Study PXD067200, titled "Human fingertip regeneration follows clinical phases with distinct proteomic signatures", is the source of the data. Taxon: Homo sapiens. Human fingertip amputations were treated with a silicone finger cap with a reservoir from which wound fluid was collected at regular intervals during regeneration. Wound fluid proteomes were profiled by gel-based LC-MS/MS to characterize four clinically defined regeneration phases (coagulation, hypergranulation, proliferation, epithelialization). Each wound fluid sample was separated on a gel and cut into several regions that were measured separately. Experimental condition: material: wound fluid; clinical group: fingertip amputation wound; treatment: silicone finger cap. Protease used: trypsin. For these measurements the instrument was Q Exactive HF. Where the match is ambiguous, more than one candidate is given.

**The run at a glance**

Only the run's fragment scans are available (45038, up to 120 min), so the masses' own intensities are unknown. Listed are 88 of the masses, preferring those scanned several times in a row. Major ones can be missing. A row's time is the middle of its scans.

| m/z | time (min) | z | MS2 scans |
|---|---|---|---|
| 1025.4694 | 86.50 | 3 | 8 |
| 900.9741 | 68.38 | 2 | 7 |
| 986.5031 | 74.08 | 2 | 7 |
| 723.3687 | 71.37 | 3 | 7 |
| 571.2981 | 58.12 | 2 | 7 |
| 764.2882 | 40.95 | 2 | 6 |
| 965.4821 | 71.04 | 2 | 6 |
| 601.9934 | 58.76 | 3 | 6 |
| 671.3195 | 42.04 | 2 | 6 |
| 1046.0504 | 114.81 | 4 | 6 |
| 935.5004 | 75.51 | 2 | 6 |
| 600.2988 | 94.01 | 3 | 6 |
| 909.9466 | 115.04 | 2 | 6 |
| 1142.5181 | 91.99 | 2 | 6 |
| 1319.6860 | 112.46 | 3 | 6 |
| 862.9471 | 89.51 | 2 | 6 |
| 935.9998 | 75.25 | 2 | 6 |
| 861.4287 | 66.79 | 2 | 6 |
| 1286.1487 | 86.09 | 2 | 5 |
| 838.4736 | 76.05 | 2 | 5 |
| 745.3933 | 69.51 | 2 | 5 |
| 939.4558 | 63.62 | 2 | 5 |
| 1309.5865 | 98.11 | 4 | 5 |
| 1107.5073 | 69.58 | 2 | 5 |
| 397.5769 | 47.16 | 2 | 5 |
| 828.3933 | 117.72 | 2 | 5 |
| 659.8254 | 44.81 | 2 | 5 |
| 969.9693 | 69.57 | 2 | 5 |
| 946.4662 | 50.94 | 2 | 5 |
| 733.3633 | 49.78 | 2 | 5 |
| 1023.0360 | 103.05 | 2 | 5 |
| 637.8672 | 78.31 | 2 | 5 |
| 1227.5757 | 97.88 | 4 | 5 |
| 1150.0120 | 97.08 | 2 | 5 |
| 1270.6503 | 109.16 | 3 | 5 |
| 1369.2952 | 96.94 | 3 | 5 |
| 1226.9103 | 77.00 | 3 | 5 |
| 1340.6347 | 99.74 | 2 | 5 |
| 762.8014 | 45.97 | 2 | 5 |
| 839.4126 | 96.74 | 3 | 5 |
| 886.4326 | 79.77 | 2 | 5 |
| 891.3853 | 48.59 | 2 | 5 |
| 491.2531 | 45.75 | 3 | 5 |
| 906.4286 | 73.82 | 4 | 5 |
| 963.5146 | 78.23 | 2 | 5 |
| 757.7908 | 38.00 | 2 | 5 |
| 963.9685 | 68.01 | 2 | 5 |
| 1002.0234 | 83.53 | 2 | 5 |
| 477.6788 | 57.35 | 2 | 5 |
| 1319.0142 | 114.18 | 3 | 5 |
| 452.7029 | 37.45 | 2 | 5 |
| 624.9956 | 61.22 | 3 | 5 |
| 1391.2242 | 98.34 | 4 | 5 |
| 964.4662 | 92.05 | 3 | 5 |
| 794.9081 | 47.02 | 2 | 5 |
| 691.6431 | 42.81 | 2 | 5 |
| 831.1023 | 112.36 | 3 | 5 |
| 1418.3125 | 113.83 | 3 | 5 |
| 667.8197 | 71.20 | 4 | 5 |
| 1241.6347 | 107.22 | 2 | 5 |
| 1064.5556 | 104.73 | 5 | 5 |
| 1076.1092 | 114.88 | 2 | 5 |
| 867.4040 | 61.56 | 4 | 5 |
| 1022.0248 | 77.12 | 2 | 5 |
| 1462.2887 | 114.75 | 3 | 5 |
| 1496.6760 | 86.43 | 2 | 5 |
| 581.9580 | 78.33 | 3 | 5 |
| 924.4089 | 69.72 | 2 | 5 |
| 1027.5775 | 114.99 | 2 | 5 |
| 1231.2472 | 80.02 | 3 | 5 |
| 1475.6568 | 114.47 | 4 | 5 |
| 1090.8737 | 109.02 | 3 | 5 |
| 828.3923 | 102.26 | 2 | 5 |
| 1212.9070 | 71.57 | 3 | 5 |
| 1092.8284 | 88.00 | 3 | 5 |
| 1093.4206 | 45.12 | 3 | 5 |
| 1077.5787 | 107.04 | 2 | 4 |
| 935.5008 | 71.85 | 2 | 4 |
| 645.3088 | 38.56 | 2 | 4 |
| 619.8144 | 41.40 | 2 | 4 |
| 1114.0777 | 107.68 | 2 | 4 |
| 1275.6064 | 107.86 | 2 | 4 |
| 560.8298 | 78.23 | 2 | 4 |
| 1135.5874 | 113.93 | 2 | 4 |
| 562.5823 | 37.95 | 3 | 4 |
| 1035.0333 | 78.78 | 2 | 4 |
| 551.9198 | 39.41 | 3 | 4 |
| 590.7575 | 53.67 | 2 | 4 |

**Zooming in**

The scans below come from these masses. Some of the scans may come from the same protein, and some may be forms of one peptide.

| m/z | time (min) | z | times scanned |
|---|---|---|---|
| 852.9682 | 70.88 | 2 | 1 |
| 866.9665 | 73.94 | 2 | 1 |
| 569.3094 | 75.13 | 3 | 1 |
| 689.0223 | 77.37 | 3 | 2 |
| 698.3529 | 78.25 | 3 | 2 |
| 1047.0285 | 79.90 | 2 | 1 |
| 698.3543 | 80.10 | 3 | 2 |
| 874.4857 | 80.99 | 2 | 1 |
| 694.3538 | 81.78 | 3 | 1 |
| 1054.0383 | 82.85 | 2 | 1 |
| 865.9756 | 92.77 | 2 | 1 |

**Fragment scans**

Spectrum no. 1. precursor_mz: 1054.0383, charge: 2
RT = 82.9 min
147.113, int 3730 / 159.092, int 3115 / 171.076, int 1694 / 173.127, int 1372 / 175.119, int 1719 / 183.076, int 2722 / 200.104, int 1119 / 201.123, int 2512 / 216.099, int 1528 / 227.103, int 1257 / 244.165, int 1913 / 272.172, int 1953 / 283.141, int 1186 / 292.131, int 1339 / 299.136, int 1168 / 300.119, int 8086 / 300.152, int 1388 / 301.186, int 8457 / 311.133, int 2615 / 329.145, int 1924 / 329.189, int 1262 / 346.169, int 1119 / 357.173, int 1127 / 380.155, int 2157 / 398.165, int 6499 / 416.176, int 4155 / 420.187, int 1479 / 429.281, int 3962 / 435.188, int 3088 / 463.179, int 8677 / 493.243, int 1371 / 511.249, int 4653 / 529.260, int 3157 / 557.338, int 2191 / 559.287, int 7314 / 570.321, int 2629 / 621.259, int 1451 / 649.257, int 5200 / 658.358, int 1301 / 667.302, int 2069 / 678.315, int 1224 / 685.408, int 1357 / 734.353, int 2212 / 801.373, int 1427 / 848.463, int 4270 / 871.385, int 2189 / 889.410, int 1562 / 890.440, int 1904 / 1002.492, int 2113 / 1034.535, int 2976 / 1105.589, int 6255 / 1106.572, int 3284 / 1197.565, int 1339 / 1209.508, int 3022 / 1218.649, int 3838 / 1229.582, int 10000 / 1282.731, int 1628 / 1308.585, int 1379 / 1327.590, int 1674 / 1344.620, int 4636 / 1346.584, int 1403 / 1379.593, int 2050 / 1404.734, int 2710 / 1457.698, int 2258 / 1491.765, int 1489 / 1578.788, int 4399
Top candidate: [Acetyl]-ASQSISSWLAWYQQKPGK
Certainty: strong, 85%
Alternatives: none found
Protein: Immunoglobulin kappa variable 1-5 (IGKV1-5, P01602)
Ion assignments: y_1 (147.113); immonium W (159.092); int SI-CO (173.127); b_2-H2O (183.076); int SI (201.123); int SQ (216.099); int YQ (292.131); y_3 (301.186); b_3-H2O (311.133); b_3 (329.145); b_4-H2O (398.165); b_4 (416.176); int YQQ (420.187); y_4 (429.281); b_5-H2O (511.249); b_5 (529.260); y_5 (557.338); y_6 (685.408); y_7 (848.463); b_8-H2O (871.385); b_8 (889.410); b_9 (1002.492); y_8 (1034.535); y_9 (1105.589); y_10 (1218.649); y_11 (1404.734); y_12 (1491.765); y_13 (1578.788)

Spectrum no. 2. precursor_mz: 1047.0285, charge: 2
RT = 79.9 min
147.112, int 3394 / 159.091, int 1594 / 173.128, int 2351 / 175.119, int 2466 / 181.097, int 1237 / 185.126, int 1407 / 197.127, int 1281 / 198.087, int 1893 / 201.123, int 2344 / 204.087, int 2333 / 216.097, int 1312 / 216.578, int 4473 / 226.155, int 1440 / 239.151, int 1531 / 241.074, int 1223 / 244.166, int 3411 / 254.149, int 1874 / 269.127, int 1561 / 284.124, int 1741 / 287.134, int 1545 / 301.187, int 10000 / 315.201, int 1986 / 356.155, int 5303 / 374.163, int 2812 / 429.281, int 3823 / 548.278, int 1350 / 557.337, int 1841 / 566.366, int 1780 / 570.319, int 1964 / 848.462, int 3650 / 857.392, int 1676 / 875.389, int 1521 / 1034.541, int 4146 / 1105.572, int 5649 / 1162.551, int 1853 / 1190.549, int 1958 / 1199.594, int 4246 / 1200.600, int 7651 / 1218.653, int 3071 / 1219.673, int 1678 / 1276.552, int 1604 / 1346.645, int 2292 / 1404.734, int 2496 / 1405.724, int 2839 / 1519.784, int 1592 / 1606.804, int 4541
Relative to scan 1, the neutral mass is about 14.02 Da lighter. Recurring here: that scan's y_3, y_4, y_5, y_7, y_8, y_9, y_10 and y_11. Shifted by that mass: scan 1's b_8 to 875.389.
Top candidate: ASQSISS[Formyl]WLAWYQQKPGK
Certainty: moderate, 80%
Alternatives: ASQSIS[Formyl]SWLAWYQQKPGK, very weak, 10%
These differ only in where the modification sits.
Protein: Immunoglobulin kappa variable 1-5 (IGKV1-5, P01602)
Ion assignments for the leading candidate: y_1 (147.112); immonium W (159.091); int SI-CO (173.128); int LA (185.126); int SQ-H2O (198.087); int SI (201.123); int SQ (216.097); int KP (226.155); b_3-H2O (269.127); b_3 (287.134); y_3 (301.187); b_4-H2O (356.155); b_4 (374.163); y_4 (429.281); int YQQK (548.278); y_5 (557.337); y_7 (848.462); b_8-H2O (857.392); b_8 (875.389); y_8 (1034.541); y_9 (1105.572); y_10 (1218.653); y_11 (1404.734); y_12 (1519.784); y_13 (1606.804)

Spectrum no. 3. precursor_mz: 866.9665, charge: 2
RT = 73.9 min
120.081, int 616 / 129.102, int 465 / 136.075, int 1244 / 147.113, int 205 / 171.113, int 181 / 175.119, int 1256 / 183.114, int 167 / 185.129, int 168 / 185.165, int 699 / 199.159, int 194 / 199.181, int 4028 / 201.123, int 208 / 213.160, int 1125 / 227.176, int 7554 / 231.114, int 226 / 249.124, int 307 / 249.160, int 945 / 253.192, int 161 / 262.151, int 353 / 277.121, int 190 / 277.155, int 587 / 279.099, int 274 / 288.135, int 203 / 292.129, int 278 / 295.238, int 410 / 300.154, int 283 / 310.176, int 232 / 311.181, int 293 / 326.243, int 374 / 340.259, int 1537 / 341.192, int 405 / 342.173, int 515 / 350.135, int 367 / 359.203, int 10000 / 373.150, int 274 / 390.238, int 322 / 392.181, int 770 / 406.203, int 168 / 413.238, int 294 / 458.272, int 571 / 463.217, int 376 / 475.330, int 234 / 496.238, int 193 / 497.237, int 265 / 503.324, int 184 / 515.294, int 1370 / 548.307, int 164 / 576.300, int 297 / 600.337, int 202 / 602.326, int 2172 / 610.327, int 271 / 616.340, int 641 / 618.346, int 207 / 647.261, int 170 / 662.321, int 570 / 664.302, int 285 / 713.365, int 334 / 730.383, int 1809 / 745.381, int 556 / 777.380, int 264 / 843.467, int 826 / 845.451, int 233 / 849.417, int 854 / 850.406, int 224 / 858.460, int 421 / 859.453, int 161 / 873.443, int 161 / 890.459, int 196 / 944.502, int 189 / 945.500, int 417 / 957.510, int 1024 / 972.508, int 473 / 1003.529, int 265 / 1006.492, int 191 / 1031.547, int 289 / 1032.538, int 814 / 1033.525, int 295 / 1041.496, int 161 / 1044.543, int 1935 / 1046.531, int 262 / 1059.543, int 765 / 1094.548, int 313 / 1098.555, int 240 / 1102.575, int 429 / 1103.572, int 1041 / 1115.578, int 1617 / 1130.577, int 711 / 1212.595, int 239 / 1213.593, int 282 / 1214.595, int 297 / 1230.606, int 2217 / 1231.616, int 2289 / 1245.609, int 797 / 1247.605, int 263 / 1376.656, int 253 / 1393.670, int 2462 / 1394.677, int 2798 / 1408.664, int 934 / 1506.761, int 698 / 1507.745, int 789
Top candidate: LLIYS[Formyl]ASNLQSGVPSR
Certainty: strong, 90%
Alternatives: none found
Protein: Probable non-functional immunoglobulinn kappa variable 1-37 (IGKV1-37, A0A075B6S9)
Ion assignments: immonium Y (136.075); y_1 (175.119); a_2 (199.181); b_2 (227.176); int IY-CO (249.160); y_2 (262.151); int IY (277.155); int YS[Formyl] (279.099); b_3 (340.259); y_3-H2O (341.192); y_3-NH3 (342.173); int YS[Formyl]A (350.135); y_3 (359.203); int LIY (390.238); int IYS[Formyl] (392.181); y_4 (458.272); int IYS[Formyl]A (463.217); a_4 (475.330); b_4 (503.324); y_5 (515.294); b_5-H2O (600.337); y_6 (602.326); b_5 (618.346); y_7 (730.383); y_8 (843.467); b_8-NH3 (873.443); b_8 (890.459); y_9 (957.510); y_10 (1044.543); y_11-NH3 (1098.555); y_11 (1115.578); y_12-H2O (1212.595); y_12-H2O 13C (1213.593); y_12-H2O 13C2 (1214.595); y_12 (1230.606); y_12 13C (1231.616); y_13 (1393.670); y_13 13C (1394.677); y_14 (1506.761)

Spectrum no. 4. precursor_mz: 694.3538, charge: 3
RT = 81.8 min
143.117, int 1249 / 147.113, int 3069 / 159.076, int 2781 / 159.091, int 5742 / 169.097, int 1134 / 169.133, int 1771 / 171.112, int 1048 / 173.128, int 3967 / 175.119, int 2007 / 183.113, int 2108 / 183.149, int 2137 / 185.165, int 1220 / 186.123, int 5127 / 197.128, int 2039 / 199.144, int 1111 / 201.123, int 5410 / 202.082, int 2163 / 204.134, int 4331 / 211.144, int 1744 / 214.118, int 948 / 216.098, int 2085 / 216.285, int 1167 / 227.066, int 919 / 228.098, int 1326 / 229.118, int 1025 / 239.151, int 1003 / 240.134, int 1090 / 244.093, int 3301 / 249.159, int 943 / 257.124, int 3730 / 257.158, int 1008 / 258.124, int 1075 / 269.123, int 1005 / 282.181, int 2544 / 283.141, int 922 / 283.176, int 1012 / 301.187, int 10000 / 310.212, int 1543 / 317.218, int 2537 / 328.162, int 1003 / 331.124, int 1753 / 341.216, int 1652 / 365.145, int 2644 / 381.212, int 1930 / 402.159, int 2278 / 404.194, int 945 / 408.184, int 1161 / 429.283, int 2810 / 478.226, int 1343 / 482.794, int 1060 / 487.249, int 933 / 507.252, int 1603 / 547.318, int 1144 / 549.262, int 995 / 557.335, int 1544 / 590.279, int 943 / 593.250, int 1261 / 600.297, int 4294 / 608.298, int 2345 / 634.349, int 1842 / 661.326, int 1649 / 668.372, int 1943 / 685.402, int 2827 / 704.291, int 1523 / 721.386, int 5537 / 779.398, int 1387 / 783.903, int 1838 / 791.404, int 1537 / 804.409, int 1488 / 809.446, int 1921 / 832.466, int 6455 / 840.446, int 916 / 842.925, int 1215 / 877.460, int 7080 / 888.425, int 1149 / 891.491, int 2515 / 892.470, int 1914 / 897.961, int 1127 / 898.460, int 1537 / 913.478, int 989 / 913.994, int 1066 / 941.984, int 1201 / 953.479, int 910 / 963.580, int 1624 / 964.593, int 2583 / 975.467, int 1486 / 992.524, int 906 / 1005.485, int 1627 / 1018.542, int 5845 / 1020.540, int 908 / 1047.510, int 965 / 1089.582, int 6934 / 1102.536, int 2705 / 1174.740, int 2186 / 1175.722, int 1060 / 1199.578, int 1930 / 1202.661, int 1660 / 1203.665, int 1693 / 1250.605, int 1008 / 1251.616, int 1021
Against scan 1, this peptide measures about 26.02 Da lighter. Recurring here: that scan's y_1, y_3, y_4, y_5 and y_6.
Top candidate: ASQSISSW[Oxidation]LAWYQQKPGK
Certainty: weak, 50%
Alternatives: ASQSISSWLAW[Oxidation]YQQKPGK, very weak, 15%
These differ only in where the modification sits.
Protein: Immunoglobulin kappa variable 1-5 (IGKV1-5, P01602), if the peptide is right
Ion assignments for the leading candidate: y_1 (147.113); b_2 (159.076); immonium W (159.091); y_2-H2O (186.123); y_2 (204.134); b_3-H2O (269.123); y_3-H2O (283.176); y_3 (301.187); y_4 (429.283); b_5 (487.249); y_5 (557.335); y_6-NH3 (668.372); y_6 (685.402); y_15²⁺ (897.961); y_15²⁺ 13C (898.460); y_16-NH3²⁺ (953.479); b_10 (1047.510)

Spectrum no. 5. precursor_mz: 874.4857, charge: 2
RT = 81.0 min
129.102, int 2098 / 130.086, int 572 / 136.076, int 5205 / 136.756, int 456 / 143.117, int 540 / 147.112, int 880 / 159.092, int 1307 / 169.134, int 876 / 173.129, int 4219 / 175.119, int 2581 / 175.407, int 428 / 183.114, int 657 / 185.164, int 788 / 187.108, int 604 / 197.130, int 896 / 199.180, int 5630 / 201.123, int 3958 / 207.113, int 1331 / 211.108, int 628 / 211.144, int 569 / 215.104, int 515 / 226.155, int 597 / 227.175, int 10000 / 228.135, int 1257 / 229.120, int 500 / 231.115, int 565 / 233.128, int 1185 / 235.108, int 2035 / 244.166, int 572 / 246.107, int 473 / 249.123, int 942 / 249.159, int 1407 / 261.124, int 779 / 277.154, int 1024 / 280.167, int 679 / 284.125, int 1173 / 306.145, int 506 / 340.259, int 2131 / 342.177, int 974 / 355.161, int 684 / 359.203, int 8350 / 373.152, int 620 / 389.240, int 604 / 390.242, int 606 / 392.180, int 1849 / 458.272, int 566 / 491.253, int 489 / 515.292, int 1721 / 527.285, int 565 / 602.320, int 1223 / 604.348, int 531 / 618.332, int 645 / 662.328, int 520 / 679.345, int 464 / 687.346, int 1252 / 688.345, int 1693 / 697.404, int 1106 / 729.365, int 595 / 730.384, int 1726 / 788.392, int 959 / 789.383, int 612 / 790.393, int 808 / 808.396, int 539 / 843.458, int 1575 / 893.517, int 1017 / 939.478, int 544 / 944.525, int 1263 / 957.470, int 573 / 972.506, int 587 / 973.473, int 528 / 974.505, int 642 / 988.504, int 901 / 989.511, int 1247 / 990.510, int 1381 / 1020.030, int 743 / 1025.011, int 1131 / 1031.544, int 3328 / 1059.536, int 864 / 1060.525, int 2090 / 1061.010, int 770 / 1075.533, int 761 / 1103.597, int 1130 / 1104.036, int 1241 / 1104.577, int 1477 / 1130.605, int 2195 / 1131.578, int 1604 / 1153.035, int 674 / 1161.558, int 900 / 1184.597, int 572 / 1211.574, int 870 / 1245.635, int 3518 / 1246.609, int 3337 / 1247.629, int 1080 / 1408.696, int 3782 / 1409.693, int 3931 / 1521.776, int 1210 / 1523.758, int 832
Top candidate: LLIYK[Formyl]ASSLESGVPSR
Certainty: moderate, 65%
Alternatives: LLIYKAS[Formyl]SLESGVPSR, very weak, 10%; LLIYKASS[Formyl]LESGVPSR, very weak, 10%
These differ only in where the modification sits.
Protein: Immunoglobulin kappa variable 1-5 (IGKV1-5, P01602)
Ion assignments for the leading candidate: immonium Y (136.076); y_1 (175.119); a_2 (199.180); b_2 (227.175); int ASS (246.107); b_3 (340.259); y_3-NH3 (342.177); y_3 (359.203); y_4 (458.272); y_5 (515.292); y_6 (602.320); y_12 (1245.635); y_13 (1408.696); y_13 13C (1409.693); y_14 (1521.776)

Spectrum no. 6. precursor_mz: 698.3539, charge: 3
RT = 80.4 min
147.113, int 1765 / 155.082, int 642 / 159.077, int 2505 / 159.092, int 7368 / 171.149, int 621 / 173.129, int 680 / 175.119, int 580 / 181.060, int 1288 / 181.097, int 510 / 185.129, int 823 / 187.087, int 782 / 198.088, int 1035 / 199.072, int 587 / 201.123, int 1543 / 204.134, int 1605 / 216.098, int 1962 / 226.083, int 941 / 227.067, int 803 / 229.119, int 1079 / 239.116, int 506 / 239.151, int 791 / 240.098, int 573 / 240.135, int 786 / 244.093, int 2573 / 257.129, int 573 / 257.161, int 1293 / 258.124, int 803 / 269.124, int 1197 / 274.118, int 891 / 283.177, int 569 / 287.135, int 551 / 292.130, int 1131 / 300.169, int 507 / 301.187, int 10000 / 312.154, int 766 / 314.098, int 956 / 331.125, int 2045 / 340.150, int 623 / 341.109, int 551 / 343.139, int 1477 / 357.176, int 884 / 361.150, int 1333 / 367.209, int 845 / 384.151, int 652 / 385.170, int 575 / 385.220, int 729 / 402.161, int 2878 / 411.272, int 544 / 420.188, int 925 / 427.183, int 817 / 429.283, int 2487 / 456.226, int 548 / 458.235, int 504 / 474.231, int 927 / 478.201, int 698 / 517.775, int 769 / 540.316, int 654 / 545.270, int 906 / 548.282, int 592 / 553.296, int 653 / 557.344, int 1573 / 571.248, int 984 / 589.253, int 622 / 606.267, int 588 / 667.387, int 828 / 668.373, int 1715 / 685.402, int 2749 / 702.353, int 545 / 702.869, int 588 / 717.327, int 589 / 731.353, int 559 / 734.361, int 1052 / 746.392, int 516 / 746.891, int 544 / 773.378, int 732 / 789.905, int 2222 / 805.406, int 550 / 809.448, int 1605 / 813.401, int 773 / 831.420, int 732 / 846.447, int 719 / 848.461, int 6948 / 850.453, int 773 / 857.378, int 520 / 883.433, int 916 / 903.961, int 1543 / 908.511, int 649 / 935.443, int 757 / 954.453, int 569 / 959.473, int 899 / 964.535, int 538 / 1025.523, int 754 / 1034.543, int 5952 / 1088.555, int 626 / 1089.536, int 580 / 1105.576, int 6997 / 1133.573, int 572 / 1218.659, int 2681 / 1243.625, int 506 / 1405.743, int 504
Compared with scan 1, this peptide measures about 14.02 Da lighter. The peaks in common include scan 1's y_3, y_4, y_5, y_6, y_7, y_8, y_9 and y_10. Moved by the same mass: that scan's b_4 to 402.161.
Top candidate: ASQS[Formyl]ISSWLAWYQQKPGK
Certainty: strong, 90%
Alternatives: none found
Protein: Immunoglobulin kappa variable 1-5 (IGKV1-5, P01602)
Ion assignments: y_1 (147.113); int PG (155.082); b_2 (159.077); immonium W (159.092); int IS-CO (173.129); int LA (185.129); int SQ-H2O (198.088); int IS (201.123); y_2 (204.134); int SQ (216.098); int QS[Formyl]-H2O (226.083); int S[Formyl]I (229.119); int QS[Formyl] (244.093); int QK (257.161); int AW (258.124); b_3-H2O (269.124); int SW (274.118); y_3-H2O (283.177); b_3 (287.135); int YQ (292.130); int WL (300.169); y_3 (301.187); int SQS[Formyl] (331.125); int SSW-H2O (343.139); int QS[Formyl]I (357.176); int SSW (361.150); b_4-H2O (384.151); int QQK (385.220); b_4 (402.161); y_4-H2O (411.272); int YQQ (420.188); y_4 (429.283); int ISSW (474.231); y_8²⁺ (517.775); y_5-NH3 (540.316); int YQQK (548.282); y_9²⁺ (553.296); y_5 (557.344); int WYQQ (606.267); y_6-NH3 (668.373); y_6 (685.402); y_11²⁺ (702.869); y_12²⁺ (746.392); y_12²⁺ 13C (746.891); y_13²⁺ (789.905); y_14²⁺ (846.447); y_7 (848.461); b_8-H2O (857.378); y_15²⁺ (903.961); y_16-NH3²⁺ (959.473); y_8 (1034.543); y_9-NH3 (1088.555); y_9 (1105.576); y_10 (1218.659)

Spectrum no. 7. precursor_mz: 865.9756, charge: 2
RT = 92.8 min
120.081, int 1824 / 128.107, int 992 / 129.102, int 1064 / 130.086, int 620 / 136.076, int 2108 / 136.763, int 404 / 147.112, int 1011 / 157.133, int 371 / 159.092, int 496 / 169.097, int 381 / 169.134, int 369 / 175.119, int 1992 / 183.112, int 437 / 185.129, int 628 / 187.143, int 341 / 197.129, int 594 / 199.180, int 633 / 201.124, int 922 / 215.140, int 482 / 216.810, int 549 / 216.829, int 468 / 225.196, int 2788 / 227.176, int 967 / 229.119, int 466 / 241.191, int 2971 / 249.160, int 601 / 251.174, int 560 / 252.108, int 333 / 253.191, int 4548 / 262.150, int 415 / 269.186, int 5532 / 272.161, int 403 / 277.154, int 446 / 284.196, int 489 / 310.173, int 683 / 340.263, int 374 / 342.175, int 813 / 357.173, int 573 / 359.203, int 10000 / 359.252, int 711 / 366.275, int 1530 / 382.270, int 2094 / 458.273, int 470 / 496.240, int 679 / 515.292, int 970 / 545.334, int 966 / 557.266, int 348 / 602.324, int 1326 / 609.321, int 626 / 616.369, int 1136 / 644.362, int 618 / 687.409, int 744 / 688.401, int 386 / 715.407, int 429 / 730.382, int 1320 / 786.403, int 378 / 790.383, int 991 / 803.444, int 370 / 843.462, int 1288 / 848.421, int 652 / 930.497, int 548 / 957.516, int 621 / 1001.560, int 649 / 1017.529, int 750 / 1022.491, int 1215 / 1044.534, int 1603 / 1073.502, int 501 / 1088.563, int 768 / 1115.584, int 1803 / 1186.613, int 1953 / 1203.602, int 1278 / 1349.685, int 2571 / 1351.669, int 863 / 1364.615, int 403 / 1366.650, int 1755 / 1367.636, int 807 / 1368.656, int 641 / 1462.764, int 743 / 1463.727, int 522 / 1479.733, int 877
Against scan 3, the neutral mass is about 1.98 Da lighter. Shared peaks include scan 3's y_4, y_5, y_6, y_7, y_8, y_9, y_10 and y_11. Shifted by that mass: that scan's b_5 to 616.369.
Top candidate: [Delta:H(2)C(2)]-LLIYSASNLQSGVPSR
Certainty: strong, 85%
Alternatives: none found
Protein: Probable non-functional immunoglobulinn kappa variable 1-37 (IGKV1-37, A0A075B6S9)
Ion assignments: immonium Y (136.076); int VP-CO (169.134); y_1 (175.119); int VP (197.129); int LI-CO (199.180); a_2 (225.196); int LI (227.176); int IY-CO (249.160); b_2 (253.191); y_2 (262.150); int IY (277.154); y_3-NH3 (342.175); y_3 (359.203); b_3 (366.275); y_4 (458.273); y_5 (515.292); y_6 (602.324); b_5 (616.369); b_6 (687.409); y_7 (730.382); y_8 (843.462); y_9 (957.516); b_9 (1001.560); y_10 (1044.534); y_11 (1115.584)

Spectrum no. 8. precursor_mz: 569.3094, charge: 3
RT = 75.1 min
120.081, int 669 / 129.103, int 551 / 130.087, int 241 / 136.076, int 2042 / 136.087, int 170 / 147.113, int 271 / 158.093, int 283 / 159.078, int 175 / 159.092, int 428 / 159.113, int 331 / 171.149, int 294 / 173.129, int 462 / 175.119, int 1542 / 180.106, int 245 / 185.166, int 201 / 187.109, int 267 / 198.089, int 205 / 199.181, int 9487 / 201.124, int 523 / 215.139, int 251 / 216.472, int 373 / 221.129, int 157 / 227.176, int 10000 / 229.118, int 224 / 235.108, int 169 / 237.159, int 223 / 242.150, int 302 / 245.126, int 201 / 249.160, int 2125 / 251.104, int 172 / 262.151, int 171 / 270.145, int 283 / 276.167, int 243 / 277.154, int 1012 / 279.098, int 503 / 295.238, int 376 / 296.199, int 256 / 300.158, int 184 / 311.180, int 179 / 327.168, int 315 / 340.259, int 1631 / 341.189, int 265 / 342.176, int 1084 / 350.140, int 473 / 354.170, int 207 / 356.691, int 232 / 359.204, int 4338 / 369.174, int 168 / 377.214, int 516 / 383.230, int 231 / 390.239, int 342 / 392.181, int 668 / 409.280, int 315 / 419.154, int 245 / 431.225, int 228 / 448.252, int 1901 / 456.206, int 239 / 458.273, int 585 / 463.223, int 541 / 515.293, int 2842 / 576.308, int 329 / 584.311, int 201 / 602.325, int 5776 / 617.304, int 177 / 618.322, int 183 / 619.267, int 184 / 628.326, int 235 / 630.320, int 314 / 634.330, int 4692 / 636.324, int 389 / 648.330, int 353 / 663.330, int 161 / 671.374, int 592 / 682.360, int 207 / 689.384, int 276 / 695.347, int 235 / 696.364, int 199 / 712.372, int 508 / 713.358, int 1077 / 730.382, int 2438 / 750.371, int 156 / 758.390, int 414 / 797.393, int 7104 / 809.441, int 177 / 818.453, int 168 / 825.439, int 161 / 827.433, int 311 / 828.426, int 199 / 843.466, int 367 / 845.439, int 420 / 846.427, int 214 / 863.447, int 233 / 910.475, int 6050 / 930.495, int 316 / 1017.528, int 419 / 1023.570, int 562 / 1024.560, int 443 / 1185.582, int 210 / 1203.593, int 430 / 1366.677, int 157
Against scan 7, this peptide measures about 25.03 Da lighter. The peaks in common include that scan's y_1, y_2, y_3, y_4, y_5, y_6, y_7 and y_8.
Top candidate: LLIYSASN[Deamidated]LQSGVPSR
Certainty: strong, 95%
Alternatives: none found
Protein: Probable non-functional immunoglobulinn kappa variable 1-37 (IGKV1-37, A0A075B6S9)
Ion assignments: immonium Y (136.076); y_1-NH3 (158.093); int SA (159.078); y_1 (175.119); y_3²⁺ (180.106); a_2 (199.181); int N[Deamidated]L-CO (201.124); y_4-NH3²⁺ (221.129); b_2 (227.176); int N[Deamidated]L (229.118); int LQ (242.150); y_2-NH3 (245.126); int IY-CO (249.160); int YS (251.104); y_2 (262.151); int IY (277.154); b_3 (340.259); y_3-H2O (341.189); y_3-NH3 (342.176); y_7-H2O²⁺ (356.691); y_3 (359.204); int LIY (390.239); y_4 (458.273); y_5 (515.293); y_6-H2O (584.311); y_6 (602.325); y_7-H2O (712.372); y_7-NH3 (713.358); y_7 (730.382); y_8 (843.466); b_8-H2O (845.439); b_8-NH3 (846.427); b_8 (863.447); y_12-H2O (1185.582); y_12 (1203.593)

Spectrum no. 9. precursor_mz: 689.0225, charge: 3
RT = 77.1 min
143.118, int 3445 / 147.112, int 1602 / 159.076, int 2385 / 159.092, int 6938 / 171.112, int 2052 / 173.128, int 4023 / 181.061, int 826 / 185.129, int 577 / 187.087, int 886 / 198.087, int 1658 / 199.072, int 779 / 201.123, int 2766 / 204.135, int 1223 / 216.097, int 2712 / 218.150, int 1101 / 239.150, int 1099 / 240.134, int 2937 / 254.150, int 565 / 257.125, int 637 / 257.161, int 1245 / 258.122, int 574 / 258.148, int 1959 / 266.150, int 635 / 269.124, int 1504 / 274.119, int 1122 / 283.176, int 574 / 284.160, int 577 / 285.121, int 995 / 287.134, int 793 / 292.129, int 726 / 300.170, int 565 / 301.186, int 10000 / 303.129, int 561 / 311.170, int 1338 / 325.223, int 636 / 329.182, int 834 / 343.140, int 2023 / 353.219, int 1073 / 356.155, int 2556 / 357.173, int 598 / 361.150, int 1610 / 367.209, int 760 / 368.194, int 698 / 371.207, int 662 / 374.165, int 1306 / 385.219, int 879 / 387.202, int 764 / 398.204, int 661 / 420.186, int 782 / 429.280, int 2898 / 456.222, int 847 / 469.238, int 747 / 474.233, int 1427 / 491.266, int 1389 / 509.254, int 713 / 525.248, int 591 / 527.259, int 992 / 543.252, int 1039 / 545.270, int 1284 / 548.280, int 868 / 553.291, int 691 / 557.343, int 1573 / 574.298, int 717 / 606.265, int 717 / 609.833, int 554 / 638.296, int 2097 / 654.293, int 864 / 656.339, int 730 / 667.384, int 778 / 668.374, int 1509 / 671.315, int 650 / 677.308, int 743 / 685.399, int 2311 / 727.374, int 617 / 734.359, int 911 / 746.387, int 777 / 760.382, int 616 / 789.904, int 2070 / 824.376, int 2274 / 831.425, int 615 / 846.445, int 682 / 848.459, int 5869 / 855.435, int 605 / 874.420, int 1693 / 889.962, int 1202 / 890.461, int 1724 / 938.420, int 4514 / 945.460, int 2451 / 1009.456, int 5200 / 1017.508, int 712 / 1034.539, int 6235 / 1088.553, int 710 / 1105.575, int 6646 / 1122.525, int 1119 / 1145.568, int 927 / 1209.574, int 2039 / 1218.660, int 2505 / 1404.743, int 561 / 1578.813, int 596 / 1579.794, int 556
Against scan 6, the neutral mass is about 27.99 Da lighter. Shared peaks include that scan's y_7, y_8, y_9, y_9²⁺, y_10, y_12²⁺, y_13²⁺ and y_14²⁺. Moved by the same mass, divided by the ion's charge: that scan's b_4 to 374.165, y_15²⁺ to 889.962.
Top candidate: ASQSISSWLAWYQQKPGK
Certainty: very strong, 99%
Alternatives: none found
Protein: Immunoglobulin kappa variable 1-5 (IGKV1-5, P01602)
Ion assignments: y_1 (147.112); b_2 (159.076); immonium W (159.092); int SI-CO (173.128); int LA (185.129); int SQ-H2O (198.087); int SI (201.123); y_2 (204.135); int SQ (216.097); int QQ (257.125); int QK (257.161); int AW (258.122); b_3-H2O (269.124); int SW (274.119); y_3-H2O (283.176); y_3-NH3 (284.160); int SQS-H2O (285.121); b_3 (287.134); int YQ (292.129); int WL (300.170); y_3 (301.186); int SQS (303.129); int QSI-H2O (311.170); int QSI (329.182); int SSW-H2O (343.140); b_4-H2O (356.155); int SSW (361.150); int WLA (371.207); b_4 (374.165); int QQK (385.219); int SWL (387.202); int YQQ (420.186); y_4 (429.280); b_5-H2O (469.238); int ISSW (474.233); y_8-NH3²⁺ (509.254); int YQQK (548.280); y_9²⁺ (553.291); y_5 (557.343); int WYQQ (606.265); y_10²⁺ (609.833); y_6-NH3 (668.374); y_6 (685.399); y_12²⁺ (746.387); y_13²⁺ (789.904); y_7-NH3 (831.425); y_14²⁺ (846.445); y_7 (848.459); b_15-NH3²⁺ (874.420); y_15²⁺ (889.962); y_15²⁺ 13C (890.461); y_8-NH3 (1017.508); y_8 (1034.539); y_9-NH3 (1088.553); y_9 (1105.575); y_10 (1218.660); y_11 (1404.743); y_13 (1578.813)

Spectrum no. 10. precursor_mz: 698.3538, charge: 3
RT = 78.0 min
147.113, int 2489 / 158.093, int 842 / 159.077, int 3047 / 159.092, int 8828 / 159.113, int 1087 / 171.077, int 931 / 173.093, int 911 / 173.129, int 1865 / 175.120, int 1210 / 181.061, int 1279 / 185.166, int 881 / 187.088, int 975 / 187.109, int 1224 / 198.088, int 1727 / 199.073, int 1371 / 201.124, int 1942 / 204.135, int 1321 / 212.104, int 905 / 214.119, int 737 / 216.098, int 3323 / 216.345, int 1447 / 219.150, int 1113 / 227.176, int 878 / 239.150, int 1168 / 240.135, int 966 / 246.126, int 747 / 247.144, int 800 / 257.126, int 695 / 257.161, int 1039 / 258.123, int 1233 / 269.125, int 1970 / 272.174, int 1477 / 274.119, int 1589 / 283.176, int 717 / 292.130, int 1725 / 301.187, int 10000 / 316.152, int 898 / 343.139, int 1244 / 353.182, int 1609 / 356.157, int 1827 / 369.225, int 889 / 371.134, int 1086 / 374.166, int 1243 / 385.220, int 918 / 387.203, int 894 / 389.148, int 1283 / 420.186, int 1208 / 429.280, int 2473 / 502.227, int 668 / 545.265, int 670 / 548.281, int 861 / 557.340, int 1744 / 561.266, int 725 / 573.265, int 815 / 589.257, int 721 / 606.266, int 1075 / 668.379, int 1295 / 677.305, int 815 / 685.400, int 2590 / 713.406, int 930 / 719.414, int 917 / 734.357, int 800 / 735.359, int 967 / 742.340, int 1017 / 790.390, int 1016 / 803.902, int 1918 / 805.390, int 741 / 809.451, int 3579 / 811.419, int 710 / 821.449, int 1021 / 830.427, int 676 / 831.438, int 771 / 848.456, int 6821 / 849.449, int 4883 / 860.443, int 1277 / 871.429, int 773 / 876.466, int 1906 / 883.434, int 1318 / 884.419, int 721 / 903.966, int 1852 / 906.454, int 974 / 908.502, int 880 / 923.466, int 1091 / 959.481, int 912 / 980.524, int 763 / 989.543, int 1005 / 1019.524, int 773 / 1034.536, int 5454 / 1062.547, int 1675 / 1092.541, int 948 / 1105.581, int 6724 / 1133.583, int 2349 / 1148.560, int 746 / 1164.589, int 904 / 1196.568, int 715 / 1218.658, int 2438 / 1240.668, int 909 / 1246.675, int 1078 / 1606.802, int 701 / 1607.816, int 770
Top candidate: ASQSISS[Formyl]WLAWYQQKPGK
Certainty: weak, 45%
Alternatives: ASQSIS[Formyl]SWLAWYQQKPGK, weak, 45%
These differ only in where the modification sits.
Protein: Immunoglobulin kappa variable 1-5 (IGKV1-5, P01602)
Ion assignments for the leading candidate: y_1 (147.113); b_2 (159.077); immonium W (159.092); int SI-CO (173.129); y_2-NH3 (187.109); int SQ-H2O (198.088); int SI (201.124); y_2 (204.135); int SQ (216.098); int QQ (257.126); int QK (257.161); int AW (258.123); b_3-H2O (269.125); y_3-H2O (283.176); int YQ (292.130); y_3 (301.187); int ISS[Formyl] (316.152); b_4-H2O (356.157); int SS[Formyl]W-H2O (371.134); b_4 (374.166); int QQK (385.220); int SS[Formyl]W (389.148); int YQQ (420.186); y_4 (429.280); int ISS[Formyl]W (502.227); int YQQK (548.281); y_5 (557.340); int WYQQ (606.266); y_6-NH3 (668.379); y_6 (685.400); y_13²⁺ (803.902); y_7-NH3 (831.438); y_7 (848.456); y_14²⁺ (860.443); y_15²⁺ (903.966); y_16-NH3²⁺ (959.481); y_8 (1034.536); y_9 (1105.581); y_10 (1218.658); y_13 (1606.802); y_13 13C (1607.816)

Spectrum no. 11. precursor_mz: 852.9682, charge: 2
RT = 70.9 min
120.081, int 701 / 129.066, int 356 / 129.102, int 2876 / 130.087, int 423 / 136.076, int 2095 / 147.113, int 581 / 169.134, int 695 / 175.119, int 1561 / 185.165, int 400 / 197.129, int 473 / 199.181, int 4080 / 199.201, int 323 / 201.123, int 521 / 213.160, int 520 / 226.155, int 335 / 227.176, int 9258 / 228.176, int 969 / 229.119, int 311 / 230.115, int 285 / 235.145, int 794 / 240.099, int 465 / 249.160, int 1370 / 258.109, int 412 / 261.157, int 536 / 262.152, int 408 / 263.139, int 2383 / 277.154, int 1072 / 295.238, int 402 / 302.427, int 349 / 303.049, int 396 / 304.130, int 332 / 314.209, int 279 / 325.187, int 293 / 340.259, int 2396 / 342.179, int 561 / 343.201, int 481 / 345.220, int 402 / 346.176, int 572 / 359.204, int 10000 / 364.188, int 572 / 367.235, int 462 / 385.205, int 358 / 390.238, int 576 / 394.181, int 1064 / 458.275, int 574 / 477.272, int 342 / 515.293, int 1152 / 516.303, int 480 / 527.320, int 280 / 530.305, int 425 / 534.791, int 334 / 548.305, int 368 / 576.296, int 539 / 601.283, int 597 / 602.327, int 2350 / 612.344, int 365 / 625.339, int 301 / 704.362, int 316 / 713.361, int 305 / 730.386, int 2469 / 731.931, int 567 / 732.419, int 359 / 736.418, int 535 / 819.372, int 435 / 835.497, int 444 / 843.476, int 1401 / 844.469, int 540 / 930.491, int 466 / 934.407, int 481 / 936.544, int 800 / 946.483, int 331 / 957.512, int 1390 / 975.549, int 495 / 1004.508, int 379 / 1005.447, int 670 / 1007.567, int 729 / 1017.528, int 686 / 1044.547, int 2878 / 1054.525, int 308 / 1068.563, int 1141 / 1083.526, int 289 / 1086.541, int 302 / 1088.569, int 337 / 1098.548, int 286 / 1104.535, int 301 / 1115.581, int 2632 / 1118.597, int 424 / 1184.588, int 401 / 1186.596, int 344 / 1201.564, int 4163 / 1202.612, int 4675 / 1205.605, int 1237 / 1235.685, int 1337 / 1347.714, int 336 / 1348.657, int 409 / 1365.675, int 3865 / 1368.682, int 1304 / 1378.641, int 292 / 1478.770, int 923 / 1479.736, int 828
Against scan 8, this peptide measures about 0.98 Da lighter. The peaks in common include scan 8's y_1, y_2, y_3, y_4, y_5, y_6, y_7 and y_8. Moved by the same mass: that scan's y_12 to 1202.612.
Top candidate: LLIYSASNLQSGVPSR
Certainty: very strong, 99%
Alternatives: none found
Protein: Probable non-functional immunoglobulinn kappa variable 1-37 (IGKV1-37, A0A075B6S9)
Ion assignments: immonium Y (136.076); int VP-CO (169.134); y_1 (175.119); int VP (197.129); a_2 (199.181); b_2 (227.176); int IY-CO (249.160); y_2 (262.152); int IY (277.154); b_3 (340.259); y_3-NH3 (342.179); int IYS-H2O (346.176); y_3 (359.204); int IYS (364.188); int LIY (390.238); y_4 (458.275); int LIYS (477.272); y_5 (515.293); y_6 (602.327); y_7-NH3 (713.361); y_7 (730.386); y_8 (843.476); y_9 (957.512); b_9 (975.549); y_10 (1044.547); y_11-NH3 (1098.548); y_11 (1115.581); y_12 (1202.612); y_13-NH3 (1348.657); y_13 (1365.675); y_14 (1478.770)

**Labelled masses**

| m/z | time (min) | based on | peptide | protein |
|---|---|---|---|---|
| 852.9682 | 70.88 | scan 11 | LLIYSASNLQSGVPSR | IGKV1-37 |
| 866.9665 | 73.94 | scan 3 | LLIYS[Formyl]ASNLQSGVPSR | IGKV1-37 |
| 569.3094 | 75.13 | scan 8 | LLIYSASN[Deamidated]LQSGVPSR | IGKV1-37 |
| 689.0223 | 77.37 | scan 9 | ASQSISSWLAWYQQKPGK | IGKV1-5 |
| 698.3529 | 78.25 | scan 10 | ASQSISS[Formyl]WLAWYQQKPGK (site uncertain) | IGKV1-5 |
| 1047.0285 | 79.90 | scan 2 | ASQSISS[Formyl]WLAWYQQKPGK (site uncertain) | IGKV1-5 |
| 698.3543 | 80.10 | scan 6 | ASQS[Formyl]ISSWLAWYQQKPGK | IGKV1-5 |
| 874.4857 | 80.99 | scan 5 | LLIYK[Formyl]ASSLESGVPSR (site uncertain) | IGKV1-5 |
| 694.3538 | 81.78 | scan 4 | ASQSISSW[Oxidation]LAWYQQKPGK (uncertain) | IGKV1-5, if the peptide is right |
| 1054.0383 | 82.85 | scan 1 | [Acetyl]-ASQSISSWLAWYQQKPGK | IGKV1-5 |
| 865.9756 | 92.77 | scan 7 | [Delta:H(2)C(2)]-LLIYSASNLQSGVPSR | IGKV1-37 |

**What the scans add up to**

- Scans 1, 2, 5, 6, 9 and 10: 2 peptides of Immunoglobulin kappa variable 1-5 (IGKV1-5, P01602). These scans cover residues 47-64 and 68-83 of its 117 residues. Scan 4 may belong here too.